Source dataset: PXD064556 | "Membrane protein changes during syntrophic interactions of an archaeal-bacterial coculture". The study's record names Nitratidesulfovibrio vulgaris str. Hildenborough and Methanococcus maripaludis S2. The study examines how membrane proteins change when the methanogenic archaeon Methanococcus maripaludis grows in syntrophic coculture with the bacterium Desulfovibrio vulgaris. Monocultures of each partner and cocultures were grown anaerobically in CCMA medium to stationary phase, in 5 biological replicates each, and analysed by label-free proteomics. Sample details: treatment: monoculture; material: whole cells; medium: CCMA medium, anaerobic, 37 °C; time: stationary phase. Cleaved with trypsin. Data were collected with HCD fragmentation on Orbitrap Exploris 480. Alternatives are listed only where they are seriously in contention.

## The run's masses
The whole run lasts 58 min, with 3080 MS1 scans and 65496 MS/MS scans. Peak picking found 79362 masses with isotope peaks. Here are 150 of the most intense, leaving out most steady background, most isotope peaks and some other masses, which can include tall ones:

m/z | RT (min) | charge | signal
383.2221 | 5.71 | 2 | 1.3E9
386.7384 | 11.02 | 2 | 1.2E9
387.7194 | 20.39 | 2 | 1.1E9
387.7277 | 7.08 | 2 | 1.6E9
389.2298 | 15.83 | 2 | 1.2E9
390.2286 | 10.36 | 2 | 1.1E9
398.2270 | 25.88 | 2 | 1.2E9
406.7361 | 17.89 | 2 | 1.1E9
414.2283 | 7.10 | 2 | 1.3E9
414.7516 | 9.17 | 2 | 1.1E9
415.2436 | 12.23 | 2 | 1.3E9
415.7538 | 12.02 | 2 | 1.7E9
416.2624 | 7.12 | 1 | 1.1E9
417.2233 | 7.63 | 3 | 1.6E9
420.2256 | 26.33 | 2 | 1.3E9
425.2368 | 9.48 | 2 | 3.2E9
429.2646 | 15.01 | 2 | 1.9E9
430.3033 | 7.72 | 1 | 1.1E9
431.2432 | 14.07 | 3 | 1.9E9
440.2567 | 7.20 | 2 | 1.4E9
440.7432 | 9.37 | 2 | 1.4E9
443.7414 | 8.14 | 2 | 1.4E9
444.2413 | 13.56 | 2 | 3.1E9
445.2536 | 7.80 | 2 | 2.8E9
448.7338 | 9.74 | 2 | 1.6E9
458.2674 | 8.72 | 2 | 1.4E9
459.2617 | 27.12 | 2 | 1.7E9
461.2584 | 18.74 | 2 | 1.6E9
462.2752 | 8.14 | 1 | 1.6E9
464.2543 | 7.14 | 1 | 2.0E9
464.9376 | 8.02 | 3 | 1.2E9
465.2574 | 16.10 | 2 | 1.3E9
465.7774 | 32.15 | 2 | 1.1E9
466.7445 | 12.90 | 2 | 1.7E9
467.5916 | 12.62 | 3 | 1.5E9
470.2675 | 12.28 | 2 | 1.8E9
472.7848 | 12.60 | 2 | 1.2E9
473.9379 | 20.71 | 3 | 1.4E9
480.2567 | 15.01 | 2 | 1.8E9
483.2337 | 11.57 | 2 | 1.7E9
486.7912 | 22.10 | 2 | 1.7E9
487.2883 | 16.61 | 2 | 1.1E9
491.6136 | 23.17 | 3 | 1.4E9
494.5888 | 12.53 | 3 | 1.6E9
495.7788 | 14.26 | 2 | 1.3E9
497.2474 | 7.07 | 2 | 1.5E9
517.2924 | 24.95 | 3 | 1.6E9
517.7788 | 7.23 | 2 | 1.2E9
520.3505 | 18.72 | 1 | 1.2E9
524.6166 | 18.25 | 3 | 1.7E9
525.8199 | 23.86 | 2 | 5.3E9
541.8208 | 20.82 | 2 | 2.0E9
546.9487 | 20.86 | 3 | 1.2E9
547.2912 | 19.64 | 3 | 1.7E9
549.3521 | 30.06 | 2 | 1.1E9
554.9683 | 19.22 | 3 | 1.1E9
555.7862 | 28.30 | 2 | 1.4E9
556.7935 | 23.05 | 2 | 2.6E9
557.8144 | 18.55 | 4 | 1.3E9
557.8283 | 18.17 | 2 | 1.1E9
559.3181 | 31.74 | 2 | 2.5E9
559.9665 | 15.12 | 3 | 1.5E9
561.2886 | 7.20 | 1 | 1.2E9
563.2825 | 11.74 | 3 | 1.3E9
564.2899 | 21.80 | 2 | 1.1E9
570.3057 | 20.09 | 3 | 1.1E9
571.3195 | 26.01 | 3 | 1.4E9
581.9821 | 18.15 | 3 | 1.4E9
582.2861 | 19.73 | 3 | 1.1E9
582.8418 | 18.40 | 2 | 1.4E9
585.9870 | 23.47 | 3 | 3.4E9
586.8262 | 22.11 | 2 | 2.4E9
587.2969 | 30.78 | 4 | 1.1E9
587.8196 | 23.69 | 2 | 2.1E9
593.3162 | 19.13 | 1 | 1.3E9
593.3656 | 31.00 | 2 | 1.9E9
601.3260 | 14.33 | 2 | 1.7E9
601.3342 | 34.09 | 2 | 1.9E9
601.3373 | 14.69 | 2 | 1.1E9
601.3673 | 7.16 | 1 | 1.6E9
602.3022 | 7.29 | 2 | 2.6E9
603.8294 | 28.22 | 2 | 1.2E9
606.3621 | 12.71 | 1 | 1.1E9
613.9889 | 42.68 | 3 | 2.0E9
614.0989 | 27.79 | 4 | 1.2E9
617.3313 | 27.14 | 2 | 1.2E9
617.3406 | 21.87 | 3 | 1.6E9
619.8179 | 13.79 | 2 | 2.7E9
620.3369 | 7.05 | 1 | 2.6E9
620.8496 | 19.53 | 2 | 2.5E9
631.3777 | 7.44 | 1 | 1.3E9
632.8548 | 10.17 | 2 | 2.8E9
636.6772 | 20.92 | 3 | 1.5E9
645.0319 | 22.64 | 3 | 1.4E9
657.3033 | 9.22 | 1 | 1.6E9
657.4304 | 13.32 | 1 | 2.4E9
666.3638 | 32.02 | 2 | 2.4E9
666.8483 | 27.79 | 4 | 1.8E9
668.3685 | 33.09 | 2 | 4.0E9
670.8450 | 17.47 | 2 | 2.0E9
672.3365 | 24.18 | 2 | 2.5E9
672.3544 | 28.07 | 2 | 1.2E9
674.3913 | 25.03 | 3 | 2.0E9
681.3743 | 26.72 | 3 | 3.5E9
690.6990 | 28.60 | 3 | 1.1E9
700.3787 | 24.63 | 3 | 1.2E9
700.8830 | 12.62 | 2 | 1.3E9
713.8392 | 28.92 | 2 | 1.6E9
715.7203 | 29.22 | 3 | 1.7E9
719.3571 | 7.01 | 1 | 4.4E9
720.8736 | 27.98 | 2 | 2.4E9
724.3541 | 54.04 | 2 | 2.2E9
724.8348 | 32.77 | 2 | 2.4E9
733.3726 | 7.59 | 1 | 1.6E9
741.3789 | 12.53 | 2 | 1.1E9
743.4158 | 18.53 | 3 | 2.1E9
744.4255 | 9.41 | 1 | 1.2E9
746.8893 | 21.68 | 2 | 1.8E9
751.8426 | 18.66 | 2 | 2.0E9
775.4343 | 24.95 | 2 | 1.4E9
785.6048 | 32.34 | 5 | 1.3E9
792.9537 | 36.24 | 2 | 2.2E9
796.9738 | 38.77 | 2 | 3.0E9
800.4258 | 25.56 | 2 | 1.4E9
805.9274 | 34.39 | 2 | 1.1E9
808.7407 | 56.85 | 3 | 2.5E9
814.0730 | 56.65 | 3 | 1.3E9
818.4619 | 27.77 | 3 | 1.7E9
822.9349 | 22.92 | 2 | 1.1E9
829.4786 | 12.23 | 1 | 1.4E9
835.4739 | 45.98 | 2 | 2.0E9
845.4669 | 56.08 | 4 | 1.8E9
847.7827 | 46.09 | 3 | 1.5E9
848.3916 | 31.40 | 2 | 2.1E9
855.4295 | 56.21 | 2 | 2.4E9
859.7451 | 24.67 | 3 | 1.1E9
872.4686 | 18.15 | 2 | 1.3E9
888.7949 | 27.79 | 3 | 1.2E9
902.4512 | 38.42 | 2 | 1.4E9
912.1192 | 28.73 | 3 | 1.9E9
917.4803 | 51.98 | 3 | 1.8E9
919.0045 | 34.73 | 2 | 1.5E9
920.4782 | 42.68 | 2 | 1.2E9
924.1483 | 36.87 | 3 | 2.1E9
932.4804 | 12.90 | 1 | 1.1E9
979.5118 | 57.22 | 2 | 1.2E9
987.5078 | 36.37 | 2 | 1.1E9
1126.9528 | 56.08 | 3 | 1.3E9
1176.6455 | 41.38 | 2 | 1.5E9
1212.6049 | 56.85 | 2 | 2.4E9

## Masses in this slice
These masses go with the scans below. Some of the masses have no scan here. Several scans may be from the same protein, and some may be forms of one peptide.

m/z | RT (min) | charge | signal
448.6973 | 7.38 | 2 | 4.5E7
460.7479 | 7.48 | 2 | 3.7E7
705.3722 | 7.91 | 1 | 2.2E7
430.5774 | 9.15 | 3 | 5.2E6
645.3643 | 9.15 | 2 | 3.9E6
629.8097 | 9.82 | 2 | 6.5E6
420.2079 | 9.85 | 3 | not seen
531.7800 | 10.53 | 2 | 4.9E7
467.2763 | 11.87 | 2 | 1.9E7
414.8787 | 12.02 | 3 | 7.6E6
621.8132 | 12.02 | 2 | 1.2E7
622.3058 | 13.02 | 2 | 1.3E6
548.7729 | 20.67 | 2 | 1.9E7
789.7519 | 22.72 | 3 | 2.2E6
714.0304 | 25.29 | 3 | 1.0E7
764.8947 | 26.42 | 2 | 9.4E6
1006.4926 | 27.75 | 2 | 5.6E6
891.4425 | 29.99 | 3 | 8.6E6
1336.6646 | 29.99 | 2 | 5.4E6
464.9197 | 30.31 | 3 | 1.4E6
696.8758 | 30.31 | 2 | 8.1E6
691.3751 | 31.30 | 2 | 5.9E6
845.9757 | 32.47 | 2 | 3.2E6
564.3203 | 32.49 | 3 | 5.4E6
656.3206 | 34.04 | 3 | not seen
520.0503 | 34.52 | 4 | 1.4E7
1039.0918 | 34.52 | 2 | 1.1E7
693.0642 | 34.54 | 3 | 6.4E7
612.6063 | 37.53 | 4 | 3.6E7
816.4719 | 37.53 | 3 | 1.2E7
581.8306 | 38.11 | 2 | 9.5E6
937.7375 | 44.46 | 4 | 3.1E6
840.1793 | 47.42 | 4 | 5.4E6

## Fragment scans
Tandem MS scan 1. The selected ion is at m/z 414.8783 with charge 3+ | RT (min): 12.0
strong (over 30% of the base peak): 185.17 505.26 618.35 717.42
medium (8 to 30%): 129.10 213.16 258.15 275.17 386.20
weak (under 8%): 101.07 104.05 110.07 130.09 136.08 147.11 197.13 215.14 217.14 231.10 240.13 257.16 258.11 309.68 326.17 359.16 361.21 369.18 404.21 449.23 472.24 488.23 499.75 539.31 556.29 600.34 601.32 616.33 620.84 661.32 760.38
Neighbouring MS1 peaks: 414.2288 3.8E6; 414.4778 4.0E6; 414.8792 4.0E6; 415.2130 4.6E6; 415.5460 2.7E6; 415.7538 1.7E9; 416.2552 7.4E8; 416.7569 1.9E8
Peptide call: MLTHVDENGVK [90%]
Fragment assignments: 147.11 [y1+ +K], 661.32 [y6+], 760.38 [y7+ +V], 449.23 [y8++ +H], 499.75 [y9++ +T], 556.29 [y10++ +L], 129.10 [y1-H2O+], 130.09 [y1-NH3+], 217.14 [a2+], 104.05 [imm M], 110.07 [imm H]
Likely co-fragmented peptide: IVITEQK/2 at m/z 415.75, with 213.16 [b2+], 275.17 [y2+], 404.21 [y3+], 505.26 [y4+], 618.35 [y5+], 717.42 [y6+]

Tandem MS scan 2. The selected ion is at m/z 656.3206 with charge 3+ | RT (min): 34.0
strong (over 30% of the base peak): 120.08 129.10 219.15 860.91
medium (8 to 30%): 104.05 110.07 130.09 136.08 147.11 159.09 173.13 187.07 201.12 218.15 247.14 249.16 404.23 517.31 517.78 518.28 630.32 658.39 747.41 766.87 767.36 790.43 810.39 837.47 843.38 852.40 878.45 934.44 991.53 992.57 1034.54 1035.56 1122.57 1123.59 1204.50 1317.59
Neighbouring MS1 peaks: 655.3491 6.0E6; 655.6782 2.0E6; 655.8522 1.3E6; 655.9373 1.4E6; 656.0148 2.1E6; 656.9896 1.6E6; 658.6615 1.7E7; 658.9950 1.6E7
Peptide call: VFTSTGDHMIMTEIWAK [99%]
Fragment assignments: 147.11 [y1+ +K], 218.15 [y2+ +A], 404.23 [y3+ +W], 517.31 [y4+ +I], 747.41 [y6+ +TE], 878.45 [y7+ +M], 991.53 [y8+ +I], 1122.57 [y9+ +M], 630.32 [y10++ +H], 766.87 [y13++ +TGD], 810.39 [y14++ +S], 860.91 [y15++ +T], 934.44 [y16++ +F], 247.14 [b2+ +VF], 129.10 [y1-H2O+], 130.09 [y1-NH3+], 201.12 [y2-NH3+], 852.40 [y15-NH3++], 219.15 [a2+], 104.05 [imm M], 110.07 [imm H], 120.08 [imm F], 159.09 [imm W]

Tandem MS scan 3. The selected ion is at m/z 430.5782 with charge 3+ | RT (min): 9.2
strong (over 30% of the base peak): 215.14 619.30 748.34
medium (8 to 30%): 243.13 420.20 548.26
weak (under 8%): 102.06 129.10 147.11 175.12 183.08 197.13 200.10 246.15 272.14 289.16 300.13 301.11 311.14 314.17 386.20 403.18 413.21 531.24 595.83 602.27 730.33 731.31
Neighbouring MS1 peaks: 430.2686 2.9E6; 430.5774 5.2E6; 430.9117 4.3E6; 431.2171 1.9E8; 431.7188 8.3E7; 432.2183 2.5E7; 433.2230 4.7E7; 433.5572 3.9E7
Peptide call: VKKMEEEGVIK [60%]; else other [40%]
Fragment assignments: 147.11 [y1+ +K], 595.83 [y10++], 129.10 [y1-H2O+], 102.06 [imm E]
Likely co-fragmented peptide: IEAQMNR/2 at m/z 431.22, with 175.12 [y1+], 243.13 [b2+], 289.16 [y2+], 314.17 [b3+], 420.20 [y3+], 548.26 [y4+], 619.30 [y5+], 748.34 [y6+]

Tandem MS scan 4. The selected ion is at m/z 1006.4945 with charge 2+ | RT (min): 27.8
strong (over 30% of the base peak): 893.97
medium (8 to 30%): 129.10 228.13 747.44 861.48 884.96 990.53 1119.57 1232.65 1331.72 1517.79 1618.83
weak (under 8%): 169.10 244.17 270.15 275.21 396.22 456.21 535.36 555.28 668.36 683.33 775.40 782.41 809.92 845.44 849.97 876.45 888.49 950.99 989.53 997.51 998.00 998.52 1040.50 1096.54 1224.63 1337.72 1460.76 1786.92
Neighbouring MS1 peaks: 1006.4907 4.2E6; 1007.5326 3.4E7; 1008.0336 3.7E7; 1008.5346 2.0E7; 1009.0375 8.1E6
Peptide call: MEEEGVIKGYSVMVDTPK [90%]
Fragment assignments: 244.17 [y2+ +PK], 876.45 [y8+], 1096.54 [y10+ +GY], 1224.63 [y11+ +K], 1337.72 [y12+ +I], 129.10 [y1-H2O+]

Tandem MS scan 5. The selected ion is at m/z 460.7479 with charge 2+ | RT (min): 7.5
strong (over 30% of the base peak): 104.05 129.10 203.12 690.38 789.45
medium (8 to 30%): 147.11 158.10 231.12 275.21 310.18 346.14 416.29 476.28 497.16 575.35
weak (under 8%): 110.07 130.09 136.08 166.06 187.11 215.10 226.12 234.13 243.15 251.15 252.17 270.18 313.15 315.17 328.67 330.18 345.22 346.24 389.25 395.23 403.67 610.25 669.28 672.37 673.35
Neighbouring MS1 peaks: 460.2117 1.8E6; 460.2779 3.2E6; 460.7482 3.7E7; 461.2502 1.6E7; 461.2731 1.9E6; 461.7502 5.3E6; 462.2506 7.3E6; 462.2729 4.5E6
Peptide call: MVDVSNKK [99%]
Fragment assignments: 147.11 [y1+ +K], 275.21 [y2+ +K], 389.25 [y3+ +N], 476.28 [y4+ +S], 575.35 [y5+ +V], 690.38 [y6+ +D], 789.45 [y7+ +V], 395.23 [y7++], 231.12 [b2+ +MV], 346.14 [b3+ +D], 129.10 [y1-H2O+], 130.09 [y1-NH3+], 672.37 [y6-H2O+], 673.35 [y6-NH3+], 203.12 [a2+], 187.11 [VS internal], 215.10 [VD internal], 243.15 [NK internal], 330.18 [SNK internal], 104.05 [imm M]

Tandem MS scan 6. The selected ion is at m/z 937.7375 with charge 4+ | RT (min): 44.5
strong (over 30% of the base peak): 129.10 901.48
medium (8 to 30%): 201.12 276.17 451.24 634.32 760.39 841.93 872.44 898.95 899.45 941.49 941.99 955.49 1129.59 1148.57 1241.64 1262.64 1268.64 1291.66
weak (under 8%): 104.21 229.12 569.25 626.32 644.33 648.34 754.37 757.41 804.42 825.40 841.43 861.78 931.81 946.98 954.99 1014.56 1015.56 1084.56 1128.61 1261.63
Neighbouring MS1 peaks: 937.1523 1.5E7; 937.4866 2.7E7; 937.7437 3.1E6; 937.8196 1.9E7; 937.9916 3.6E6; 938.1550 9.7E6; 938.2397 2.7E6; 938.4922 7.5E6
Peptide call: VYKGTGSTVLENIELFEKNELSEITQAGKPHQGM [60%]; else other [40%]
Fragment assignments: 569.25 [y5+], 754.37 [y7+ +GK], 825.40 [y8+ +A], 1241.64 [y22-NH3++]
Likely co-fragmented peptide: DITGKELDEFLKEYNIPGISGVDTR/3 at m/z 937.15, with 229.12 [b2+], 276.17 [y2+], 634.32 [y6+], 644.33 [b6+], 757.41 [b7+], 804.42 [y8+], 901.48 [y9+], 1014.56 [y10+], 1128.61 [y11+], 1261.63 [b11+], 1291.66 [y12+]

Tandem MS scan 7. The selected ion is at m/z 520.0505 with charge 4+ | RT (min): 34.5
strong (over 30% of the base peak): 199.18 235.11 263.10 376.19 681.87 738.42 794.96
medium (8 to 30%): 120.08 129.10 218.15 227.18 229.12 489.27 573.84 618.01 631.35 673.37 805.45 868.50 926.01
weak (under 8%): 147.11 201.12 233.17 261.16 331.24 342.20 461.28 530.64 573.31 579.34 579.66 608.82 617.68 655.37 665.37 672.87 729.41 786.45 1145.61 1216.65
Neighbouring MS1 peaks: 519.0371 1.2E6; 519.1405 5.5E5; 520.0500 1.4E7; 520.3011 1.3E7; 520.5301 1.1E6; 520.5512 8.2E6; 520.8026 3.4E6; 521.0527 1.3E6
Peptide call: ILDFLITDGRKPFTEIAK [99%]
Fragment assignments: 147.11 [y1+ +K], 218.15 [y2+ +A], 331.24 [y3+ +I], 805.45 [y7+], 573.84 [y10++ +GRK], 631.35 [y11++ +D], 681.87 [y12++ +T], 738.42 [y13++ +I], 794.96 [y14++ +L], 868.50 [y15++ +F], 579.34 [y15+++], 926.01 [y16++ +D], 617.68 [y16+++], 655.37 [y17+++ +L], 227.18 [b2+ +IL], 342.20 [b3+ +D], 489.27 [b4+ +F], 129.10 [y1-H2O+], 201.12 [y2-NH3+], 672.87 [y12-H2O++], 729.41 [y13-H2O++], 786.45 [y14-NH3++], 199.18 [a2+], 461.28 [a4+], 229.12 [LD internal], 233.17 [FL-CO internal], 235.11 [DF-CO internal], 261.16 [FL internal], 263.10 [DF internal], 376.19 [LDF internal], 120.08 [imm F], 618.01 [y16+++ isotope], 673.37 [y12-H2O++ isotope]

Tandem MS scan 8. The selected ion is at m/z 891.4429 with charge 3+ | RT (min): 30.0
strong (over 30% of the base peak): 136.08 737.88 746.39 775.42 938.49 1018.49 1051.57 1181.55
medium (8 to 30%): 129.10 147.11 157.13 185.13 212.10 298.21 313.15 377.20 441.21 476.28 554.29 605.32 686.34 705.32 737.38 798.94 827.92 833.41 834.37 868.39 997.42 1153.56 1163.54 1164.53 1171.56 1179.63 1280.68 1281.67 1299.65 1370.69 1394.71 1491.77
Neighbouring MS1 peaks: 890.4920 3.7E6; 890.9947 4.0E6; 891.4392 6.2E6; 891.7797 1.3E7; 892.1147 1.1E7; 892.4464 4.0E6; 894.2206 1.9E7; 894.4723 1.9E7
Peptide call: AIEKDEFGQYPNTQIYGIEVTEK [99%]
Fragment assignments: 147.11 [y1+ +K], 377.20 [y3+ +TE], 476.28 [y4+ +V], 605.32 [y5+ +E], 775.42 [y7+ +GI], 938.49 [y8+ +Y], 1051.57 [y9+ +I], 1179.63 [y10+ +Q], 1280.68 [y11+ +T], 1394.71 [y12+ +N], 1491.77 [y13+ +P], 746.39 [y13++], 827.92 [y14++ +Y], 185.13 [b2+ +AI], 686.34 [b6+], 833.41 [b7+ +F], 1018.49 [b9+ +GQ], 1181.55 [b10+ +Y], 129.10 [y1-H2O+], 737.38 [y13-H2O++], 737.88 [y13-NH3++], 1171.56 [y20-NH3++], 1163.54 [b10-H2O+], 1164.53 [b10-NH3+], 157.13 [a2+], 1153.56 [a10+], 212.10 [PN internal], 313.15 [PNT internal], 441.21 [PNTQ internal], 554.29 [PNTQI internal], 136.08 [imm Y]

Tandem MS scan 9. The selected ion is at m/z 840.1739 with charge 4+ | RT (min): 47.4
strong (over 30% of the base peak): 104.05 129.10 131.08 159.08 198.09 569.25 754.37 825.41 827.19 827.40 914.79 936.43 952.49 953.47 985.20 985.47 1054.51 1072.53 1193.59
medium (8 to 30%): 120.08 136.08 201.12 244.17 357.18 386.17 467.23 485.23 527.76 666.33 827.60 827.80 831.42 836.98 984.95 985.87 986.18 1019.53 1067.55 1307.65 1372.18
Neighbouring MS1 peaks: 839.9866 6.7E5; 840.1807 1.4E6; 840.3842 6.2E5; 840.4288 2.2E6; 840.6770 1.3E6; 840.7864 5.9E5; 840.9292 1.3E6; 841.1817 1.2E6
Peptide call: GTGSTVLENIELFEKNELSEITQAGKPHQGM [90%]
Fragment assignments: 569.25 [y5+], 754.37 [y7+ +GK], 825.41 [y8+ +A], 953.47 [y9+ +Q], 1054.51 [y10+ +T], 527.76 [y10++], 666.33 [y18+++], 1072.53 [y19++ +F], 1193.59 [y21++ +EL], 914.79 [y24+++ +ENI], 952.49 [y25+++ +L], 159.08 [b2+ +GT], 936.43 [y9-NH3+], 198.09 [b3-H2O+], 386.17 [b5-H2O+], 485.23 [b6-H2O+], 131.08 [a2+], 201.12 [TV internal], 357.18 [LEN internal], 104.05 [imm M], 120.08 [imm F]

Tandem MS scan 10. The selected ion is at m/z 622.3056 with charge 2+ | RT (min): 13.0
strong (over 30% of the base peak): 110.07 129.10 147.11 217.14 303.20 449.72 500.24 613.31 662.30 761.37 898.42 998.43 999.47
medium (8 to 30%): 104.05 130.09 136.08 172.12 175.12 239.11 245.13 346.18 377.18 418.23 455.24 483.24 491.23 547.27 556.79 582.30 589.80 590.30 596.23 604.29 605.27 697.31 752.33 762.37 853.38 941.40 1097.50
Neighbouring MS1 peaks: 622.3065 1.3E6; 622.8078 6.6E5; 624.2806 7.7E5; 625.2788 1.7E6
Relative to scan 1, the neutral mass is about 0.98 Da heavier. Shared peaks include scan 1's y1+. Moved by the same mass, divided by the ion's charge: that scan's y6+ to 662.30, y7+ to 761.37, y8++ to 449.72, y9++ to 500.24, y10++ to 556.79.
Peptide call: MLTHVDEN(deam)GVK [99%]
Fragment assignments: 147.11 [y1+ +K], 303.20 [y3+ +GV], 418.23 [y4+ +N(deam)], 547.27 [y5+ +E], 662.30 [y6+ +D], 761.37 [y7+ +V], 898.42 [y8+ +H], 449.72 [y8++], 999.47 [y9+ +T], 500.24 [y9++], 556.79 [y10++ +L], 245.13 [b2+ +ML], 346.18 [b3+ +T], 483.24 [b4+ +H], 582.30 [b5+ +V], 941.40 [b8+ +DEN(deam)], 998.43 [b9+ +G], 1097.50 [b10+ +V], 129.10 [y1-H2O+], 130.09 [y1-NH3+], 491.23 [y9-H2O++], 217.14 [a2+], 613.31 [p-H2O++], 239.11 [TH internal], 104.05 [imm M], 110.07 [imm H]

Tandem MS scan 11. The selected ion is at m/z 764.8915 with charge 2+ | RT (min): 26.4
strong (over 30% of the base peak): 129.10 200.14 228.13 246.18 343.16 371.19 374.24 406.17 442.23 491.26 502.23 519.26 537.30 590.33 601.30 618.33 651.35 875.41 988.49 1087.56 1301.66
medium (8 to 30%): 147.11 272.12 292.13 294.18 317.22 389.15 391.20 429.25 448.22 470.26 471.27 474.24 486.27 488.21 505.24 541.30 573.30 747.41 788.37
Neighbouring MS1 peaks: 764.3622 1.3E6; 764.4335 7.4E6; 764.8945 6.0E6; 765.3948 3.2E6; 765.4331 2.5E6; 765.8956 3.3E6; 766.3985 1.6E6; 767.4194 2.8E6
Peptide call: NIDVVISGNMGPNAK [90%]
Fragment assignments: 147.11 [y1+ +K], 429.25 [y4+ +PNA], 486.27 [y5+ +G], 788.37 [y8+ +GNM], 875.41 [y9+ +S], 988.49 [y10+ +I], 1087.56 [y11+ +V], 1301.66 [y13+ +DV], 228.13 [b2+ +NI], 343.16 [b3+ +D], 442.23 [b4+ +V], 541.30 [b5+ +V], 129.10 [y1-H2O+], 200.14 [a2+]

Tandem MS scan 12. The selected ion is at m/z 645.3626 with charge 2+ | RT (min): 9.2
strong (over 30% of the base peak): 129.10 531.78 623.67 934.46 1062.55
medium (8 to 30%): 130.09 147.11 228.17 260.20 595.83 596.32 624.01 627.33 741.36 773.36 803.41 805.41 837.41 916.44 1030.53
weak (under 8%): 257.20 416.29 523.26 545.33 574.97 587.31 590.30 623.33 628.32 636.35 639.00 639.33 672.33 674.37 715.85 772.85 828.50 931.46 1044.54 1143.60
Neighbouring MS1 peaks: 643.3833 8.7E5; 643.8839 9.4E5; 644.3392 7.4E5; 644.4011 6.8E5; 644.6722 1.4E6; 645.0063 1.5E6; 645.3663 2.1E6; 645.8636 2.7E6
Peptide call: VKKMEEEGVIK [99%]
Fragment assignments: 147.11 [y1+ +K], 260.20 [y2+ +I], 416.29 [y4+ +GV], 545.33 [y5+ +E], 674.37 [y6+ +E], 934.46 [y8+ +ME], 1062.55 [y9+ +K], 531.78 [y9++], 595.83 [y10++ +K], 228.17 [b2+ +VK], 931.46 [b8+], 1030.53 [b9+ +V], 1143.60 [b10+ +I], 129.10 [y1-H2O+], 130.09 [y1-NH3+], 916.44 [y8-H2O+], 1044.54 [y9-H2O+], 523.26 [y9-NH3++], 587.31 [y10-NH3++], 636.35 [p-H2O++], 257.20 [KK internal]

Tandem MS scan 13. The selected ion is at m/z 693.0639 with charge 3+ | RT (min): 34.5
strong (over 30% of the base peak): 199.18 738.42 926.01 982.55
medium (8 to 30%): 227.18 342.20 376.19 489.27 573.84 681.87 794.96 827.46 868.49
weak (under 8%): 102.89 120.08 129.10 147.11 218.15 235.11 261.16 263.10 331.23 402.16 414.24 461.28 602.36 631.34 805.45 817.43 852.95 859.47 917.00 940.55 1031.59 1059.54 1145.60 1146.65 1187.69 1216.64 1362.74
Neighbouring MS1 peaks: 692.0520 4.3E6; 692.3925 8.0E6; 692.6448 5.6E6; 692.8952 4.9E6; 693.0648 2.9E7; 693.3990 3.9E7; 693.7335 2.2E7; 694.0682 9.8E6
Same neutral mass as scan 7, at another charge and at about the same time. Shared peaks include scan 7's y7+, y10++, y11++, y12++, y13++, y14++, y15++ and y16++.
Peptide call: ILDFLITDGRKPFTEIAK [99%]
Fragment assignments: 147.11 [y1+ +K], 218.15 [y2+ +A], 331.23 [y3+ +I], 805.45 [y7+], 573.84 [y10++ +GRK], 631.34 [y11++ +D], 1362.74 [y12+ +T], 681.87 [y12++], 738.42 [y13++ +I], 794.96 [y14++ +L], 868.49 [y15++ +F], 926.01 [y16++ +D], 982.55 [y17++ +L], 227.18 [b2+ +IL], 342.20 [b3+ +D], 489.27 [b4+ +F], 602.36 [b5+ +L], 129.10 [y1-H2O+], 917.00 [y16-H2O++], 199.18 [a2+], 461.28 [a4+], 235.11 [DF-CO internal], 261.16 [FL internal], 263.10 [DF internal], 376.19 [LDF internal], 120.08 [imm F]

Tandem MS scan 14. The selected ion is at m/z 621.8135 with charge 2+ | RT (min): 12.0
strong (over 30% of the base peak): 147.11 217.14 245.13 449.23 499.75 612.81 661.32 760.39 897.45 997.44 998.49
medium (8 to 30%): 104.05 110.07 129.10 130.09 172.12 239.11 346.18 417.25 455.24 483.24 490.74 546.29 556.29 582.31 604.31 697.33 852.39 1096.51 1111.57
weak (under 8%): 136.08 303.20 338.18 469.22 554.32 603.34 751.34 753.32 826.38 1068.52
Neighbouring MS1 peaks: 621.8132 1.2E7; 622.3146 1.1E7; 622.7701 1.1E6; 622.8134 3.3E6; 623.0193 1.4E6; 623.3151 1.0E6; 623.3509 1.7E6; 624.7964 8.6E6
The same neutral mass as scan 1, in a different charge state and at about the same time. The peaks in common include that scan's y1+, y6+, y7+, y8++, y9++ and y10++.
Peptide call: MLTHVDENGVK [99%]
Fragment assignments: 147.11 [y1+ +K], 303.20 [y3+ +GV], 417.25 [y4+ +N], 546.29 [y5+ +E], 661.32 [y6+ +D], 760.39 [y7+ +V], 897.45 [y8+ +H], 449.23 [y8++], 998.49 [y9+ +T], 499.75 [y9++], 1111.57 [y10+ +L], 556.29 [y10++], 245.13 [b2+ +ML], 346.18 [b3+ +T], 483.24 [b4+ +H], 582.31 [b5+ +V], 697.33 [b6+ +D], 826.38 [b7+ +E], 997.44 [b9+ +NG], 1096.51 [b10+ +V], 129.10 [y1-H2O+], 130.09 [y1-NH3+], 490.74 [y9-H2O++], 217.14 [a2+], 455.24 [a4+], 554.32 [a5+], 1068.52 [a10+], 612.81 [p-H2O++], 239.11 [TH internal], 338.18 [THV internal], 104.05 [imm M], 110.07 [imm H]

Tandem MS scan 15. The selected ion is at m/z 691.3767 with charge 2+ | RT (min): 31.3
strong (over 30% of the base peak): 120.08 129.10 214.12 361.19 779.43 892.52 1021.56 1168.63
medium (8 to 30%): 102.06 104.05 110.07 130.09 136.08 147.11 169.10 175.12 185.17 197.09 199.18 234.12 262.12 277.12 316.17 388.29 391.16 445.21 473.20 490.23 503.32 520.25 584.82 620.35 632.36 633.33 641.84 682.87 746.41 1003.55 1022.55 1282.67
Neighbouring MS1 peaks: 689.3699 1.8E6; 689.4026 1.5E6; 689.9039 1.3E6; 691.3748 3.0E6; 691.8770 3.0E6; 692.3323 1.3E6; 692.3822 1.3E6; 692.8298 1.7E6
Peptide call: VNFEIFEDKIK [99%]
Fragment assignments: 147.11 [y1+ +K], 388.29 [y3+ +KI], 503.32 [y4+ +D], 632.36 [y5+ +E], 779.43 [y6+ +F], 892.52 [y7+ +I], 1021.56 [y8+ +E], 1168.63 [y9+ +F], 584.82 [y9++], 1282.67 [y10+ +N], 641.84 [y10++], 214.12 [b2+ +VN], 361.19 [b3+ +F], 490.23 [b4+ +E], 129.10 [y1-H2O+], 130.09 [y1-NH3+], 1003.55 [y8-H2O+], 633.33 [y10-NH3++], 197.09 [b2-NH3+], 473.20 [b4-NH3+], 682.87 [p-NH3++], 234.12 [NF-CO internal], 262.12 [NF internal], 277.12 [FE internal], 391.16 [NFE internal], 102.06 [imm E], 120.08 [imm F]

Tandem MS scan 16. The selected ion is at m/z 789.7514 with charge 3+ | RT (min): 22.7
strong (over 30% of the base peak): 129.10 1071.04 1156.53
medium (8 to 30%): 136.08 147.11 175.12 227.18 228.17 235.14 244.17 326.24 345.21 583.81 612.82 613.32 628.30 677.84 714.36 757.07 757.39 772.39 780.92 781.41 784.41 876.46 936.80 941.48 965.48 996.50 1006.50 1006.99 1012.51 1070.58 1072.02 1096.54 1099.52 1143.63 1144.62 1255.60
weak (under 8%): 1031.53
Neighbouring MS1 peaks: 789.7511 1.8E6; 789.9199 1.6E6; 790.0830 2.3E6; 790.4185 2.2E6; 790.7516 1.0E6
Compared with scan 4, the neutral mass is about 355.26 Da heavier. Shared peaks include that scan's y2+, y8+ and y10+.
Peptide call: VKKMEEEGVIKGYSVMVDTPK [90%]
Fragment assignments: 147.11 [y1+ +K], 244.17 [y2+ +P], 345.21 [y3+ +T], 876.46 [y8+], 1096.54 [y10+ +GY], 612.82 [y11++ +K], 1006.50 [y18++], 228.17 [b2+ +VK], 129.10 [y1-H2O+], 772.39 [y7-NH3+], 1012.51 [b9-H2O+], 136.08 [imm Y], 613.32 [y11++ isotope]

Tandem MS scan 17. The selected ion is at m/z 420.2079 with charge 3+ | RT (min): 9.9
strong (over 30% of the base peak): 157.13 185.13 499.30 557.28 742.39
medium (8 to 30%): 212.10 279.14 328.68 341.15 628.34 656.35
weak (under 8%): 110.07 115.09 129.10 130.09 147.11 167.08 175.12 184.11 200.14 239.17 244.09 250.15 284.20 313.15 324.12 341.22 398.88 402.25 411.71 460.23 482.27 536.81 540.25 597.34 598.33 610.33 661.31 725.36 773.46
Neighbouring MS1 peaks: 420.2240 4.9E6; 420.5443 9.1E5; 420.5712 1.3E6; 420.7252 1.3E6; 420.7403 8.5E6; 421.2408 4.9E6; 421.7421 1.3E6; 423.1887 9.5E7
Peptide call: M(ox)LTHVDENGVK [60%]; else other [40%]
Fragment assignments: 147.11 [y1+ +K], 661.31 [y6+], 129.10 [y1-H2O+], 130.09 [y1-NH3+], 742.39 [y7-H2O+], 398.88 [p-CH4SO+++], 110.07 [imm H]
Likely co-fragmented peptide: AIVPNNGR/2 at m/z 420.74, with 175.12 [y1+], 185.13 [b2+], 284.20 [b3+], 460.23 [y4+], 557.28 [y5+], 656.35 [y6+]

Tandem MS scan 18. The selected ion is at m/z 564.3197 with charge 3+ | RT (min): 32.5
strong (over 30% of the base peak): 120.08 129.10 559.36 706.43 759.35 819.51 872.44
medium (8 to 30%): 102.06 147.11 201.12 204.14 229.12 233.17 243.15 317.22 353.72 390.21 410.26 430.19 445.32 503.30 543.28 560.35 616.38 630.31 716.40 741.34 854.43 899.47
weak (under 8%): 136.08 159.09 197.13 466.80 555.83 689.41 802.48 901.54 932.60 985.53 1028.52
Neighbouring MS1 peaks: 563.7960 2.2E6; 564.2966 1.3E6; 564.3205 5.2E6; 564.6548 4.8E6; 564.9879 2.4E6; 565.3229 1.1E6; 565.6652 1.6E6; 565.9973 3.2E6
Peptide call: DGKELSEIIFNKIGK [99%]
Fragment assignments: 147.11 [y1+ +K], 204.14 [y2+ +G], 317.22 [y3+ +I], 445.32 [y4+ +K], 559.36 [y5+ +N], 706.43 [y6+ +F], 353.72 [y6++], 819.51 [y7+ +I], 410.26 [y7++], 932.60 [y8+ +I], 466.80 [y8++], 430.19 [b4+], 543.28 [b5+ +L], 630.31 [b6+ +S], 759.35 [b7+ +E], 872.44 [b8+ +I], 985.53 [b9+ +I], 129.10 [y1-H2O+], 802.48 [y7-NH3+], 741.34 [b7-H2O+], 854.43 [b8-H2O+], 201.12 [LS internal], 243.15 [NK internal], 390.21 [FNK internal], 503.30 [IFNK internal], 102.06 [imm E], 120.08 [imm F]

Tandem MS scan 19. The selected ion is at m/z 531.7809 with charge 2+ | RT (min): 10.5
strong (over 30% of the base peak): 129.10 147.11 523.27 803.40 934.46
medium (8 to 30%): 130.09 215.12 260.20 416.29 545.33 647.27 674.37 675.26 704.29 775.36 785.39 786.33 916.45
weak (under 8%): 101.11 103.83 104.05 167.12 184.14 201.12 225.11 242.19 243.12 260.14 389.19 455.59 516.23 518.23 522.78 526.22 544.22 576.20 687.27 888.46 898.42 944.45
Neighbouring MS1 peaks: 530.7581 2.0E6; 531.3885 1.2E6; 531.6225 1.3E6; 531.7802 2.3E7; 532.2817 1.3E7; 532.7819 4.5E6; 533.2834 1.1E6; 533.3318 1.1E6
Compared with scan 12, this peptide measures about 227.16 Da lighter. Shared peaks include that scan's y1+, y2+, y4+, y5+, y6+ and y8+. Shifted by that mass: that scan's b8+ to 704.29 (b6+ here), b10+ to 916.45 (b8+ here).
Peptide call: KMEEEGVIK [99%]
Fragment assignments: 147.11 [y1+ +K], 260.20 [y2+ +I], 416.29 [y4+ +GV], 545.33 [y5+ +E], 674.37 [y6+ +E], 934.46 [y8+ +ME], 260.14 [b2+ +KM], 389.19 [b3+ +E], 518.23 [b4+ +E], 647.27 [b5+ +E], 704.29 [b6+ +G], 916.45 [b8+ +VI], 129.10 [y1-H2O+], 130.09 [y1-NH3+], 242.19 [y2-H2O+], 243.12 [b2-NH3+], 687.27 [b6-NH3+], 786.33 [b7-NH3+], 101.11 [a1+], 888.46 [a8+], 522.78 [p-H2O++], 523.27 [p-NH3++], 104.05 [imm M]

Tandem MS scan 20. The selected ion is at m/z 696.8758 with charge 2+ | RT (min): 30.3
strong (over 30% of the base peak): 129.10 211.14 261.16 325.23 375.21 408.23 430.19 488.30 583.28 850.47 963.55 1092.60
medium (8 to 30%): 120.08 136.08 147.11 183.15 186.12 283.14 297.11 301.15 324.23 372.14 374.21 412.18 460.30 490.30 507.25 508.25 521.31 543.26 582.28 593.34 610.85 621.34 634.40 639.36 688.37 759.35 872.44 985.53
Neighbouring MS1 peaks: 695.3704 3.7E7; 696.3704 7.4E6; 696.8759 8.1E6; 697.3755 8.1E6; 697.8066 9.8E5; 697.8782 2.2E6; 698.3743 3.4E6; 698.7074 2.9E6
Relative to scan 18, the neutral mass is about 298.20 Da lighter. Shared peaks include that scan's b4+, b7+, b8+, b9+ and y1+. Shifted by that mass: that scan's y5+ to 261.16 (y2+ here), y6+ to 408.23 (y3+ here), y7+ to 521.31 (y4+ here), y8+ to 634.40 (y5+ here).
Peptide call: DGKELSEIIFNK [99%]
Fragment assignments: 147.11 [y1+ +K], 261.16 [y2+ +N], 408.23 [y3+ +F], 521.31 [y4+ +I], 634.40 [y5+ +I], 850.47 [y7+ +SE], 963.55 [y8+ +L], 1092.60 [y9+ +E], 610.85 [y10++ +K], 639.36 [y11++ +G], 301.15 [b3+ +DGK], 430.19 [b4+ +E], 759.35 [b7+ +LSE], 872.44 [b8+ +I], 985.53 [b9+ +I], 129.10 [y1-H2O+], 283.14 [b3-H2O+], 412.18 [b4-H2O+], 186.12 [GK internal], 120.08 [imm F]

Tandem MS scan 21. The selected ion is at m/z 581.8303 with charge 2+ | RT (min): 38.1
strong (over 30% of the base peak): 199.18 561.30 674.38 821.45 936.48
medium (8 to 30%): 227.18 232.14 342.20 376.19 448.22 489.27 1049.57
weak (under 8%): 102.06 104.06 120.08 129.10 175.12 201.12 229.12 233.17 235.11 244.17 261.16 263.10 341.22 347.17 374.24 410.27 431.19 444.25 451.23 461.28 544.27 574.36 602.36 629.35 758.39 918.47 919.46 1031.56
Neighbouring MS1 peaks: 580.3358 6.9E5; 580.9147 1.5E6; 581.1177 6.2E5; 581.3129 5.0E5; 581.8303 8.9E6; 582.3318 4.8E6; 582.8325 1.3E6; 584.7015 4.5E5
Against scan 13, this peptide measures about 914.52 Da lighter. Shared peaks include scan 13's b2+, b3+, b4+ and b5+. Shifted by that mass: that scan's y12+ to 448.22 (y4+ here).
Peptide call: ILDFLITDGR [99%]
Fragment assignments: 175.12 [y1+ +R], 232.14 [y2+ +G], 347.17 [y3+ +D], 448.22 [y4+ +T], 561.30 [y5+ +I], 674.38 [y6+ +L], 821.45 [y7+ +F], 936.48 [y8+ +D], 1049.57 [y9+ +L], 227.18 [b2+ +IL], 342.20 [b3+ +D], 489.27 [b4+ +F], 602.36 [b5+ +L], 431.19 [y4-NH3+], 544.27 [y5-NH3+], 918.47 [y8-H2O+], 919.46 [y8-NH3+], 1031.56 [y9-H2O+], 199.18 [a2+], 461.28 [a4+], 574.36 [a5+], 201.12 [LD-CO internal], 229.12 [LD internal], 233.17 [FL-CO internal], 235.11 [DF-CO internal], 261.16 [FL internal], 263.10 [DF internal], 374.24 [FLI internal], 376.19 [LDF internal], 120.08 [imm F]

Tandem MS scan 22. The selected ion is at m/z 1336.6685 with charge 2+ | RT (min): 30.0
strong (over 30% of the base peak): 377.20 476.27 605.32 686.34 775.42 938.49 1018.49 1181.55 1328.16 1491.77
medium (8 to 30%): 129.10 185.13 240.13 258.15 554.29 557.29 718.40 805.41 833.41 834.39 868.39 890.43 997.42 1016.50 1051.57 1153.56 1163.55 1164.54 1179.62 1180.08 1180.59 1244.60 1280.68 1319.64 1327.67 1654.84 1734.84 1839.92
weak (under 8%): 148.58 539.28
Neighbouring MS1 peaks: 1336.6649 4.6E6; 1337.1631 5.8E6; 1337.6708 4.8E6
Same neutral mass as scan 8, at another charge and at about the same time. The peaks in common include scan 8's y4+, y5+, y7+, y8+, y9+, y10+, y11+ and y13+.
Peptide call: AIEKDEFGQYPNTQIYGIEVTEK [99%]
Fragment assignments: 377.20 [y3+ +TEK], 476.27 [y4+ +V], 605.32 [y5+ +E], 718.40 [y6+ +I], 775.42 [y7+ +G], 938.49 [y8+ +Y], 1051.57 [y9+ +I], 1179.62 [y10+ +Q], 1280.68 [y11+ +T], 1491.77 [y13+ +PN], 1654.84 [y14+ +Y], 1839.92 [y16+ +GQ], 1180.08 [y20++], 1244.60 [y21++ +E], 185.13 [b2+ +AI], 557.29 [b5+ +EKD], 686.34 [b6+ +E], 833.41 [b7+ +F], 890.43 [b8+ +G], 1018.49 [b9+ +Q], 1181.55 [b10+ +Y], 1734.84 [b15+], 129.10 [y1-H2O+], 258.15 [y2-H2O+], 539.28 [b5-H2O+], 1163.55 [b10-H2O+], 805.41 [a7+], 1153.56 [a10+], 1327.67 [p-H2O++], 1328.16 [p-NH3++], 554.29 [PNTQI internal], 1180.59 [y20++ isotope]

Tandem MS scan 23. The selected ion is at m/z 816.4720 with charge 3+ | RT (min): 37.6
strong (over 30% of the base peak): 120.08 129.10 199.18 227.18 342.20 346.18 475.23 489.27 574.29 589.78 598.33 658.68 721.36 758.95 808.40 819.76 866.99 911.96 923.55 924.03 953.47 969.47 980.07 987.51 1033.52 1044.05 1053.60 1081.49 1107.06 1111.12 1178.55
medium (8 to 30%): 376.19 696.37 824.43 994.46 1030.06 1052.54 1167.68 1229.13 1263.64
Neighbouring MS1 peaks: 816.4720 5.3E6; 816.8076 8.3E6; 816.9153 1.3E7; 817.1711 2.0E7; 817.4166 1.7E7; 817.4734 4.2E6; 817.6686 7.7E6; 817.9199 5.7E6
Compared with scan 7, the neutral mass is about 370.22 Da heavier. Recurring here: scan 7's b2+, b3+ and b4+. Shifted by that mass, divided by the ion's charge: scan 7's y10++ to 758.95 (y13++ here), y12++ to 866.99 (y15++ here), y14++ to 980.07 (y17++ here), y15++ to 1053.60 (y18++ here), y16++ to 1111.12 (y19++ here).
Peptide call: ILDFLITDGRKPFTEIAKELK [90%]
Fragment assignments: 758.95 [y13++], 866.99 [y15++ +TD], 980.07 [y17++ +LI], 1053.60 [y18++ +F], 1111.12 [y19++ +D], 227.18 [b2+ +IL], 342.20 [b3+ +D], 489.27 [b4+ +F], 129.10 [y1-H2O+], 199.18 [a2+], 376.19 [LDF internal], 120.08 [imm F]
Likely co-fragmented peptide: AREQLPEEVFKDVRFEIPSADSFVEGNR/4 at m/z 816.91, with 346.18 [y3+], 475.23 [y4+], 574.29 [y5+], 598.33 [b5+], 721.36 [y6+], 808.40 [y7+], 824.43 [b7+], 953.47 [b8+], 994.46 [y9+], 1052.54 [b9+], 1081.49 [y10+], 1178.55 [y11+]

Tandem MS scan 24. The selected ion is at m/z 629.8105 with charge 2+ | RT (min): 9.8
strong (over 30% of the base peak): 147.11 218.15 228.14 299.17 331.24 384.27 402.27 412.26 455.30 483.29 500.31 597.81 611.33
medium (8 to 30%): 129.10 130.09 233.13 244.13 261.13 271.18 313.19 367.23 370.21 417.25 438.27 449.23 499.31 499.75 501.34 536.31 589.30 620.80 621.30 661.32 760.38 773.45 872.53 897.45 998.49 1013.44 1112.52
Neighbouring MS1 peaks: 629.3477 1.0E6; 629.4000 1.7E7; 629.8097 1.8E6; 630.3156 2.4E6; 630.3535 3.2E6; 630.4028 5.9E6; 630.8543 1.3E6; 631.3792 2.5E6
Relative to scan 1, this peptide measures about 15.99 Da heavier. The peaks in common include that scan's y1+, y6+, y7+, y8++ and y9++.
Peptide call: M(ox)LTHVDENGVK [99%]
Fragment assignments: 147.11 [y1+ +K], 417.25 [y4+ +NGV], 661.32 [y6+ +DE], 760.38 [y7+ +V], 897.45 [y8+ +H], 449.23 [y8++], 998.49 [y9+ +T], 499.75 [y9++], 261.13 [b2+ +M(ox)L], 1013.44 [b9+], 1112.52 [b10+ +V], 129.10 [y1-H2O+], 130.09 [y1-NH3+], 233.13 [a2+], 597.81 [p-CH4SO++], 620.80 [p-H2O++], 621.30 [p-NH3++]

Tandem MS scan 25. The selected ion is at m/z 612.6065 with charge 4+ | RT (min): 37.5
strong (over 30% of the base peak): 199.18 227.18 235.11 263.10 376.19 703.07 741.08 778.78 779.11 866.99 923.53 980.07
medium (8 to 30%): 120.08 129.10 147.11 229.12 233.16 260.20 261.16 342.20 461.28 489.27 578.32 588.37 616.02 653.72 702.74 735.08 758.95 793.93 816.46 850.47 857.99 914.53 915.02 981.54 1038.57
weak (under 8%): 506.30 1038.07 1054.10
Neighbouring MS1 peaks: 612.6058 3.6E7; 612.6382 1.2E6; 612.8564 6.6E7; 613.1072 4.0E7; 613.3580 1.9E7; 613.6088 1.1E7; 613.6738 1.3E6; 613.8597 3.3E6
The same neutral mass as scan 23, in a different charge state and at about the same time. The peaks in common include scan 23's b2+, b3+, b4+, y13++, y15++ and y17++.
Peptide call: ILDFLITDGRKPFTEIAKELK [99%]
Fragment assignments: 147.11 [y1+ +K], 260.20 [y2+ +L], 588.37 [y5+ +AKE], 758.95 [y13++], 506.30 [y13+++], 816.46 [y14++ +D], 866.99 [y15++ +T], 578.32 [y15+++], 923.53 [y16++ +I], 616.02 [y16+++], 980.07 [y17++ +L], 653.72 [y17+++], 702.74 [y18+++ +F], 741.08 [y19+++ +D], 778.78 [y20+++ +L], 227.18 [b2+ +IL], 342.20 [b3+ +D], 489.27 [b4+ +F], 129.10 [y1-H2O+], 914.53 [y8-NH3+], 857.99 [y15-H2O++], 915.02 [y16-NH3++], 199.18 [a2+], 461.28 [a4+], 229.12 [LD internal], 233.16 [FL-CO internal], 235.11 [DF-CO internal], 261.16 [FL internal], 263.10 [DF internal], 376.19 [LDF internal], 120.08 [imm F], 703.07 [y18+++ isotope], 779.11 [y20+++ isotope]

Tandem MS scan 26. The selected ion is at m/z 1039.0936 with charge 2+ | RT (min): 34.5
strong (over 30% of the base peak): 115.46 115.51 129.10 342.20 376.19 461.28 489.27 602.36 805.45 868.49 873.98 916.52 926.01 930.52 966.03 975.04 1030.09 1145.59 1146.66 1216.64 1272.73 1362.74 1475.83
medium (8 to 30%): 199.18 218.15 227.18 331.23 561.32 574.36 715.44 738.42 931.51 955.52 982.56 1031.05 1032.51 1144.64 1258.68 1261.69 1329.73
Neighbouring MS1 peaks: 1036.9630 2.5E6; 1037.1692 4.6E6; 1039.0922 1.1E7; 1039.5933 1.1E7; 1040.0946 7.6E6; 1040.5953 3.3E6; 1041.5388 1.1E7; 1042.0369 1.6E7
The same neutral mass as scan 7, at another charge and at about the same time. Recurring here: that scan's b3+, b4+, y2+, y3+, y7+, y13++, y15++ and y16++.
Peptide call: ILDFLITDGRKPFTEIAK [99%]
Fragment assignments: 218.15 [y2+ +AK], 331.23 [y3+ +I], 561.32 [y5+ +TE], 805.45 [y7+ +PF], 1146.66 [y10+ +GRK], 1261.69 [y11+ +D], 1362.74 [y12+ +T], 1475.83 [y13+ +I], 738.42 [y13++], 868.49 [y15++ +FL], 926.01 [y16++ +D], 982.56 [y17++ +L], 227.18 [b2+ +IL], 342.20 [b3+ +D], 489.27 [b4+ +F], 602.36 [b5+ +L], 715.44 [b6+ +I], 931.51 [b8+ +TD], 1144.64 [b10+ +GR], 1272.73 [b11+ +K], 873.98 [b15++], 930.52 [b16++ +I], 966.03 [b17++ +A], 129.10 [y1-H2O+], 916.52 [y8-NH3+], 199.18 [a2+], 461.28 [a4+], 574.36 [a5+], 1030.09 [p-H2O++], 376.19 [LDF internal]

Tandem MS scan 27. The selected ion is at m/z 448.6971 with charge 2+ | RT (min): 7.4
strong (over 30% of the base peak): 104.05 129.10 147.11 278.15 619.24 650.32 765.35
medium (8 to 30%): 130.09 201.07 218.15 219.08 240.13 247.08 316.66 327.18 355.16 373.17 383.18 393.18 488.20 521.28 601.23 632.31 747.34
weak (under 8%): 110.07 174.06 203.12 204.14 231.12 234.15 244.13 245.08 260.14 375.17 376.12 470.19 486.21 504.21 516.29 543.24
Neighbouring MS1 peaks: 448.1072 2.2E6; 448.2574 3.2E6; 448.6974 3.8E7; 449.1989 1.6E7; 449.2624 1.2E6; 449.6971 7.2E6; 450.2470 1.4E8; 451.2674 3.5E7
Peptide call: MDEKDMK [95%]
Fragment assignments: 147.11 [y1+ +K], 278.15 [y2+ +M], 393.18 [y3+ +D], 521.28 [y4+ +K], 650.32 [y5+ +E], 765.35 [y6+ +D], 383.18 [y6++], 247.08 [b2+ +MD], 376.12 [b3+ +E], 504.21 [b4+ +K], 619.24 [b5+ +D], 129.10 [y1-H2O+], 130.09 [y1-NH3+], 260.14 [y2-H2O+], 375.17 [y3-H2O+], 632.31 [y5-H2O+], 316.66 [y5-H2O++], 747.34 [y6-H2O+], 486.21 [b4-H2O+], 601.23 [b5-H2O+], 219.08 [a2+], 244.13 [KD internal], 245.08 [DE internal], 355.16 [DEK-H2O internal], 373.17 [DEK internal], 488.20 [DEKD internal], 104.05 [imm M]

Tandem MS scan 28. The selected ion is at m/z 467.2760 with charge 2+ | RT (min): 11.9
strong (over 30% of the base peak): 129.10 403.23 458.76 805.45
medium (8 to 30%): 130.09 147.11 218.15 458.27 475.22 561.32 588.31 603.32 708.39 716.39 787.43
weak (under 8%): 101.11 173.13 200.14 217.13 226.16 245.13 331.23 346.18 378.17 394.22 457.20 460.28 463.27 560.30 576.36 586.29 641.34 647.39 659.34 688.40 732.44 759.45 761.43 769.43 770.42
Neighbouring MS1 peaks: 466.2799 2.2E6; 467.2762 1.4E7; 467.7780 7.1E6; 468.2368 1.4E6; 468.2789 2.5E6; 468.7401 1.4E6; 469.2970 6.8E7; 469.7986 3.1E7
Relative to scan 13, this peptide measures about 1143.63 Da lighter. Recurring here: scan 13's y1+, y2+, y3+ and y7+.
Peptide call: KPFTEIAK [99%]
Fragment assignments: 147.11 [y1+ +K], 218.15 [y2+ +A], 331.23 [y3+ +I], 460.28 [y4+ +E], 561.32 [y5+ +T], 708.39 [y6+ +F], 805.45 [y7+ +P], 403.23 [y7++], 226.16 [b2+ +KP], 603.32 [b5+ +FTE], 716.39 [b6+ +I], 787.43 [b7+ +A], 394.22 [b7++], 129.10 [y1-H2O+], 130.09 [y1-NH3+], 200.14 [y2-H2O+], 586.29 [b5-NH3+], 769.43 [b7-H2O+], 101.11 [a1+], 688.40 [a6+], 759.45 [a7+], 458.27 [p-H2O++], 458.76 [p-NH3++], 217.13 [PF-CO internal], 245.13 [PF internal], 346.18 [PFT internal], 378.17 [FTE internal], 475.22 [PFTE internal], 588.31 [PFTEI internal], 659.34 [PFTEIA internal]

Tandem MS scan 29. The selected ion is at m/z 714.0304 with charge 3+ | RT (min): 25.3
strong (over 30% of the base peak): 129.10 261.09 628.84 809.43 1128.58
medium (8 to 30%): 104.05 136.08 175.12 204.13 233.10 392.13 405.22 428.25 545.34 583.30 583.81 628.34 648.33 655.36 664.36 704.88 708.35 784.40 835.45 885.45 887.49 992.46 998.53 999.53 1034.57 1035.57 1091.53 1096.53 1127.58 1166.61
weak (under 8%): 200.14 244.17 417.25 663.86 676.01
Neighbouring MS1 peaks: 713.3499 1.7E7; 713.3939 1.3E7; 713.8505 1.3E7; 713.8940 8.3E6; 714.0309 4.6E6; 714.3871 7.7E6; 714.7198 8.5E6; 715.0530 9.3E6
Peptide call: none found
A peptide near this m/z would explain some peaks: MEMFDNIKNVGK/2 at m/z 713.35, with 204.13 [y2+], 261.09 [b2+], 392.13 [b3+], 417.25 [y4+], 545.34 [y5+], 887.49 [y8+], 1034.57 [y9+]

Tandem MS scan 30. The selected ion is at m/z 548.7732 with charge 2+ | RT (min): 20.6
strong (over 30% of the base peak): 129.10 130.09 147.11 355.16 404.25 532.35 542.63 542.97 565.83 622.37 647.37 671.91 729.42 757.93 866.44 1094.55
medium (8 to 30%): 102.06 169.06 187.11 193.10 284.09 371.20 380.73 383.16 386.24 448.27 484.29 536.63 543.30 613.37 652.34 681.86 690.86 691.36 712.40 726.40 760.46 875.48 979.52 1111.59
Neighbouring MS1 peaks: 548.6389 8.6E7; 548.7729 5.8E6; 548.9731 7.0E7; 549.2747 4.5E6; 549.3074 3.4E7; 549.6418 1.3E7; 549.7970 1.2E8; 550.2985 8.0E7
Peptide call: GYSVMVDTPK [60%]; else other [40%]
Fragment assignments: 147.11 [y1+ +K], 129.10 [y1-H2O+], 130.09 [y1-NH3+], 193.10 [a2+]

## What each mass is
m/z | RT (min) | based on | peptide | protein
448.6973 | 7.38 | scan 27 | MDEKDMK | Lrp-Like Transcriptional regulatory proteins, AsnC family (Q6LY54)
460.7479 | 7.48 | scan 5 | MVDVSNKK | moaC
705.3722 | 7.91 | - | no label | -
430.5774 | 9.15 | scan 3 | VKKMEEEGVIK (uncertain) | Lrp-Like Transcriptional regulatory proteins, AsnC family (Q6LY54), if the peptide is right
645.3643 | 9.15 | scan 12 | VKKMEEEGVIK | Lrp-Like Transcriptional regulatory proteins, AsnC family (Q6LY54)
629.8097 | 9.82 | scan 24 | M(ox)LTHVDENGVK | moaC
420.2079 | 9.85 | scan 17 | M(ox)LTHVDENGVK (uncertain) | moaC, if the peptide is right
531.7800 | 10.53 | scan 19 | KMEEEGVIK | Lrp-Like Transcriptional regulatory proteins, AsnC family (Q6LY54)
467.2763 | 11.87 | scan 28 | KPFTEIAK | Lrp-Like Transcriptional regulatory proteins, AsnC family (Q6LY54)
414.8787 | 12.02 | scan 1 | MLTHVDENGVK | moaC
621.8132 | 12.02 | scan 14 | MLTHVDENGVK | moaC
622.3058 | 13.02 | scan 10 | MLTHVDEN(deam)GVK | moaC
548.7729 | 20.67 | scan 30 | GYSVMVDTPK (uncertain) | Lrp-Like Transcriptional regulatory proteins, AsnC family (Q6LY54), if the peptide is right
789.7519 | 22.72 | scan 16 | VKKMEEEGVIKGYSVMVDTPK | Lrp-Like Transcriptional regulatory proteins, AsnC family (Q6LY54)
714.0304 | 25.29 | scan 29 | no label | -
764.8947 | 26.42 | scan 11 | NIDVVISGNMGPNAK | Dinitrogenase iron-molybdenum cofactor biosynthesis domain-containing protein (Q6M022)
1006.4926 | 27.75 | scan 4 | MEEEGVIKGYSVMVDTPK | Lrp-Like Transcriptional regulatory proteins, AsnC family (Q6LY54)
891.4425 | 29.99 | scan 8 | AIEKDEFGQYPNTQIYGIEVTEK | moaC
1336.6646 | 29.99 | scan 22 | AIEKDEFGQYPNTQIYGIEVTEK | moaC
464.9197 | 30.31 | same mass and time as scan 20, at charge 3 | DGKELSEIIFNK | Lrp-Like Transcriptional regulatory proteins, AsnC family (Q6LY54)
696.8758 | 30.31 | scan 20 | DGKELSEIIFNK | Lrp-Like Transcriptional regulatory proteins, AsnC family (Q6LY54)
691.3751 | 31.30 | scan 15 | VNFEIFEDKIK | moaC
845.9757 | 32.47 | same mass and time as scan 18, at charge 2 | DGKELSEIIFNKIGK | Lrp-Like Transcriptional regulatory proteins, AsnC family (Q6LY54)
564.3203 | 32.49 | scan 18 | DGKELSEIIFNKIGK | Lrp-Like Transcriptional regulatory proteins, AsnC family (Q6LY54)
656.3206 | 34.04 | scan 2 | VFTSTGDHMIMTEIWAK | Lrp-Like Transcriptional regulatory proteins, AsnC family (Q6LY54)
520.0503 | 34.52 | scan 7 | ILDFLITDGRKPFTEIAK | Lrp-Like Transcriptional regulatory proteins, AsnC family (Q6LY54)
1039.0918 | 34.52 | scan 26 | ILDFLITDGRKPFTEIAK | Lrp-Like Transcriptional regulatory proteins, AsnC family (Q6LY54)
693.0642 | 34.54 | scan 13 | ILDFLITDGRKPFTEIAK | Lrp-Like Transcriptional regulatory proteins, AsnC family (Q6LY54)
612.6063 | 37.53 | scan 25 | ILDFLITDGRKPFTEIAKELK | Lrp-Like Transcriptional regulatory proteins, AsnC family (Q6LY54)
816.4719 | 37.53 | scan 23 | ILDFLITDGRKPFTEIAKELK | Lrp-Like Transcriptional regulatory proteins, AsnC family (Q6LY54)
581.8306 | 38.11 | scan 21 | ILDFLITDGR | Lrp-Like Transcriptional regulatory proteins, AsnC family (Q6LY54)
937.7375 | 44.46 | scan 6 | VYKGTGSTVLENIELFEKNELSEITQAGKPHQGM (uncertain) | Dinitrogenase iron-molybdenum cofactor biosynthesis domain-containing protein (Q6M022), if the peptide is right
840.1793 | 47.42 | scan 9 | GTGSTVLENIELFEKNELSEITQAGKPHQGM | Dinitrogenase iron-molybdenum cofactor biosynthesis domain-containing protein (Q6M022)

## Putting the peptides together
- Scans 1, 5, 8, 10, 14, 15, 22 and 24: 4 peptides of Probable cyclic pyranopterin monophosphate synthase (moaC, A0A7J9NN98). These scans cover residues 1-19, 83-93 and 127-149 of its 153 residues. Scan 17 may belong here too.
- Scans 2, 4, 7, 12, 13, 16, 18, 19, 20, 21, 23, 25, 26, 27 and 28: 12 peptides of Lrp-Like Transcriptional regulatory proteins, AsnC family (MMP1137, Q6LY54). These scans cover residues 1-28, 38-58 and 92-123 of its 140 residues. Scans 3 and 30 may belong here too.
- Scans 9 and 11: 2 peptides of Dinitrogenase iron-molybdenum cofactor biosynthesis domain-containing protein (MMP0451, Q6M022). These scans cover residues 62-76 and 89-119 of its 119 residues. Scan 6 may belong here too.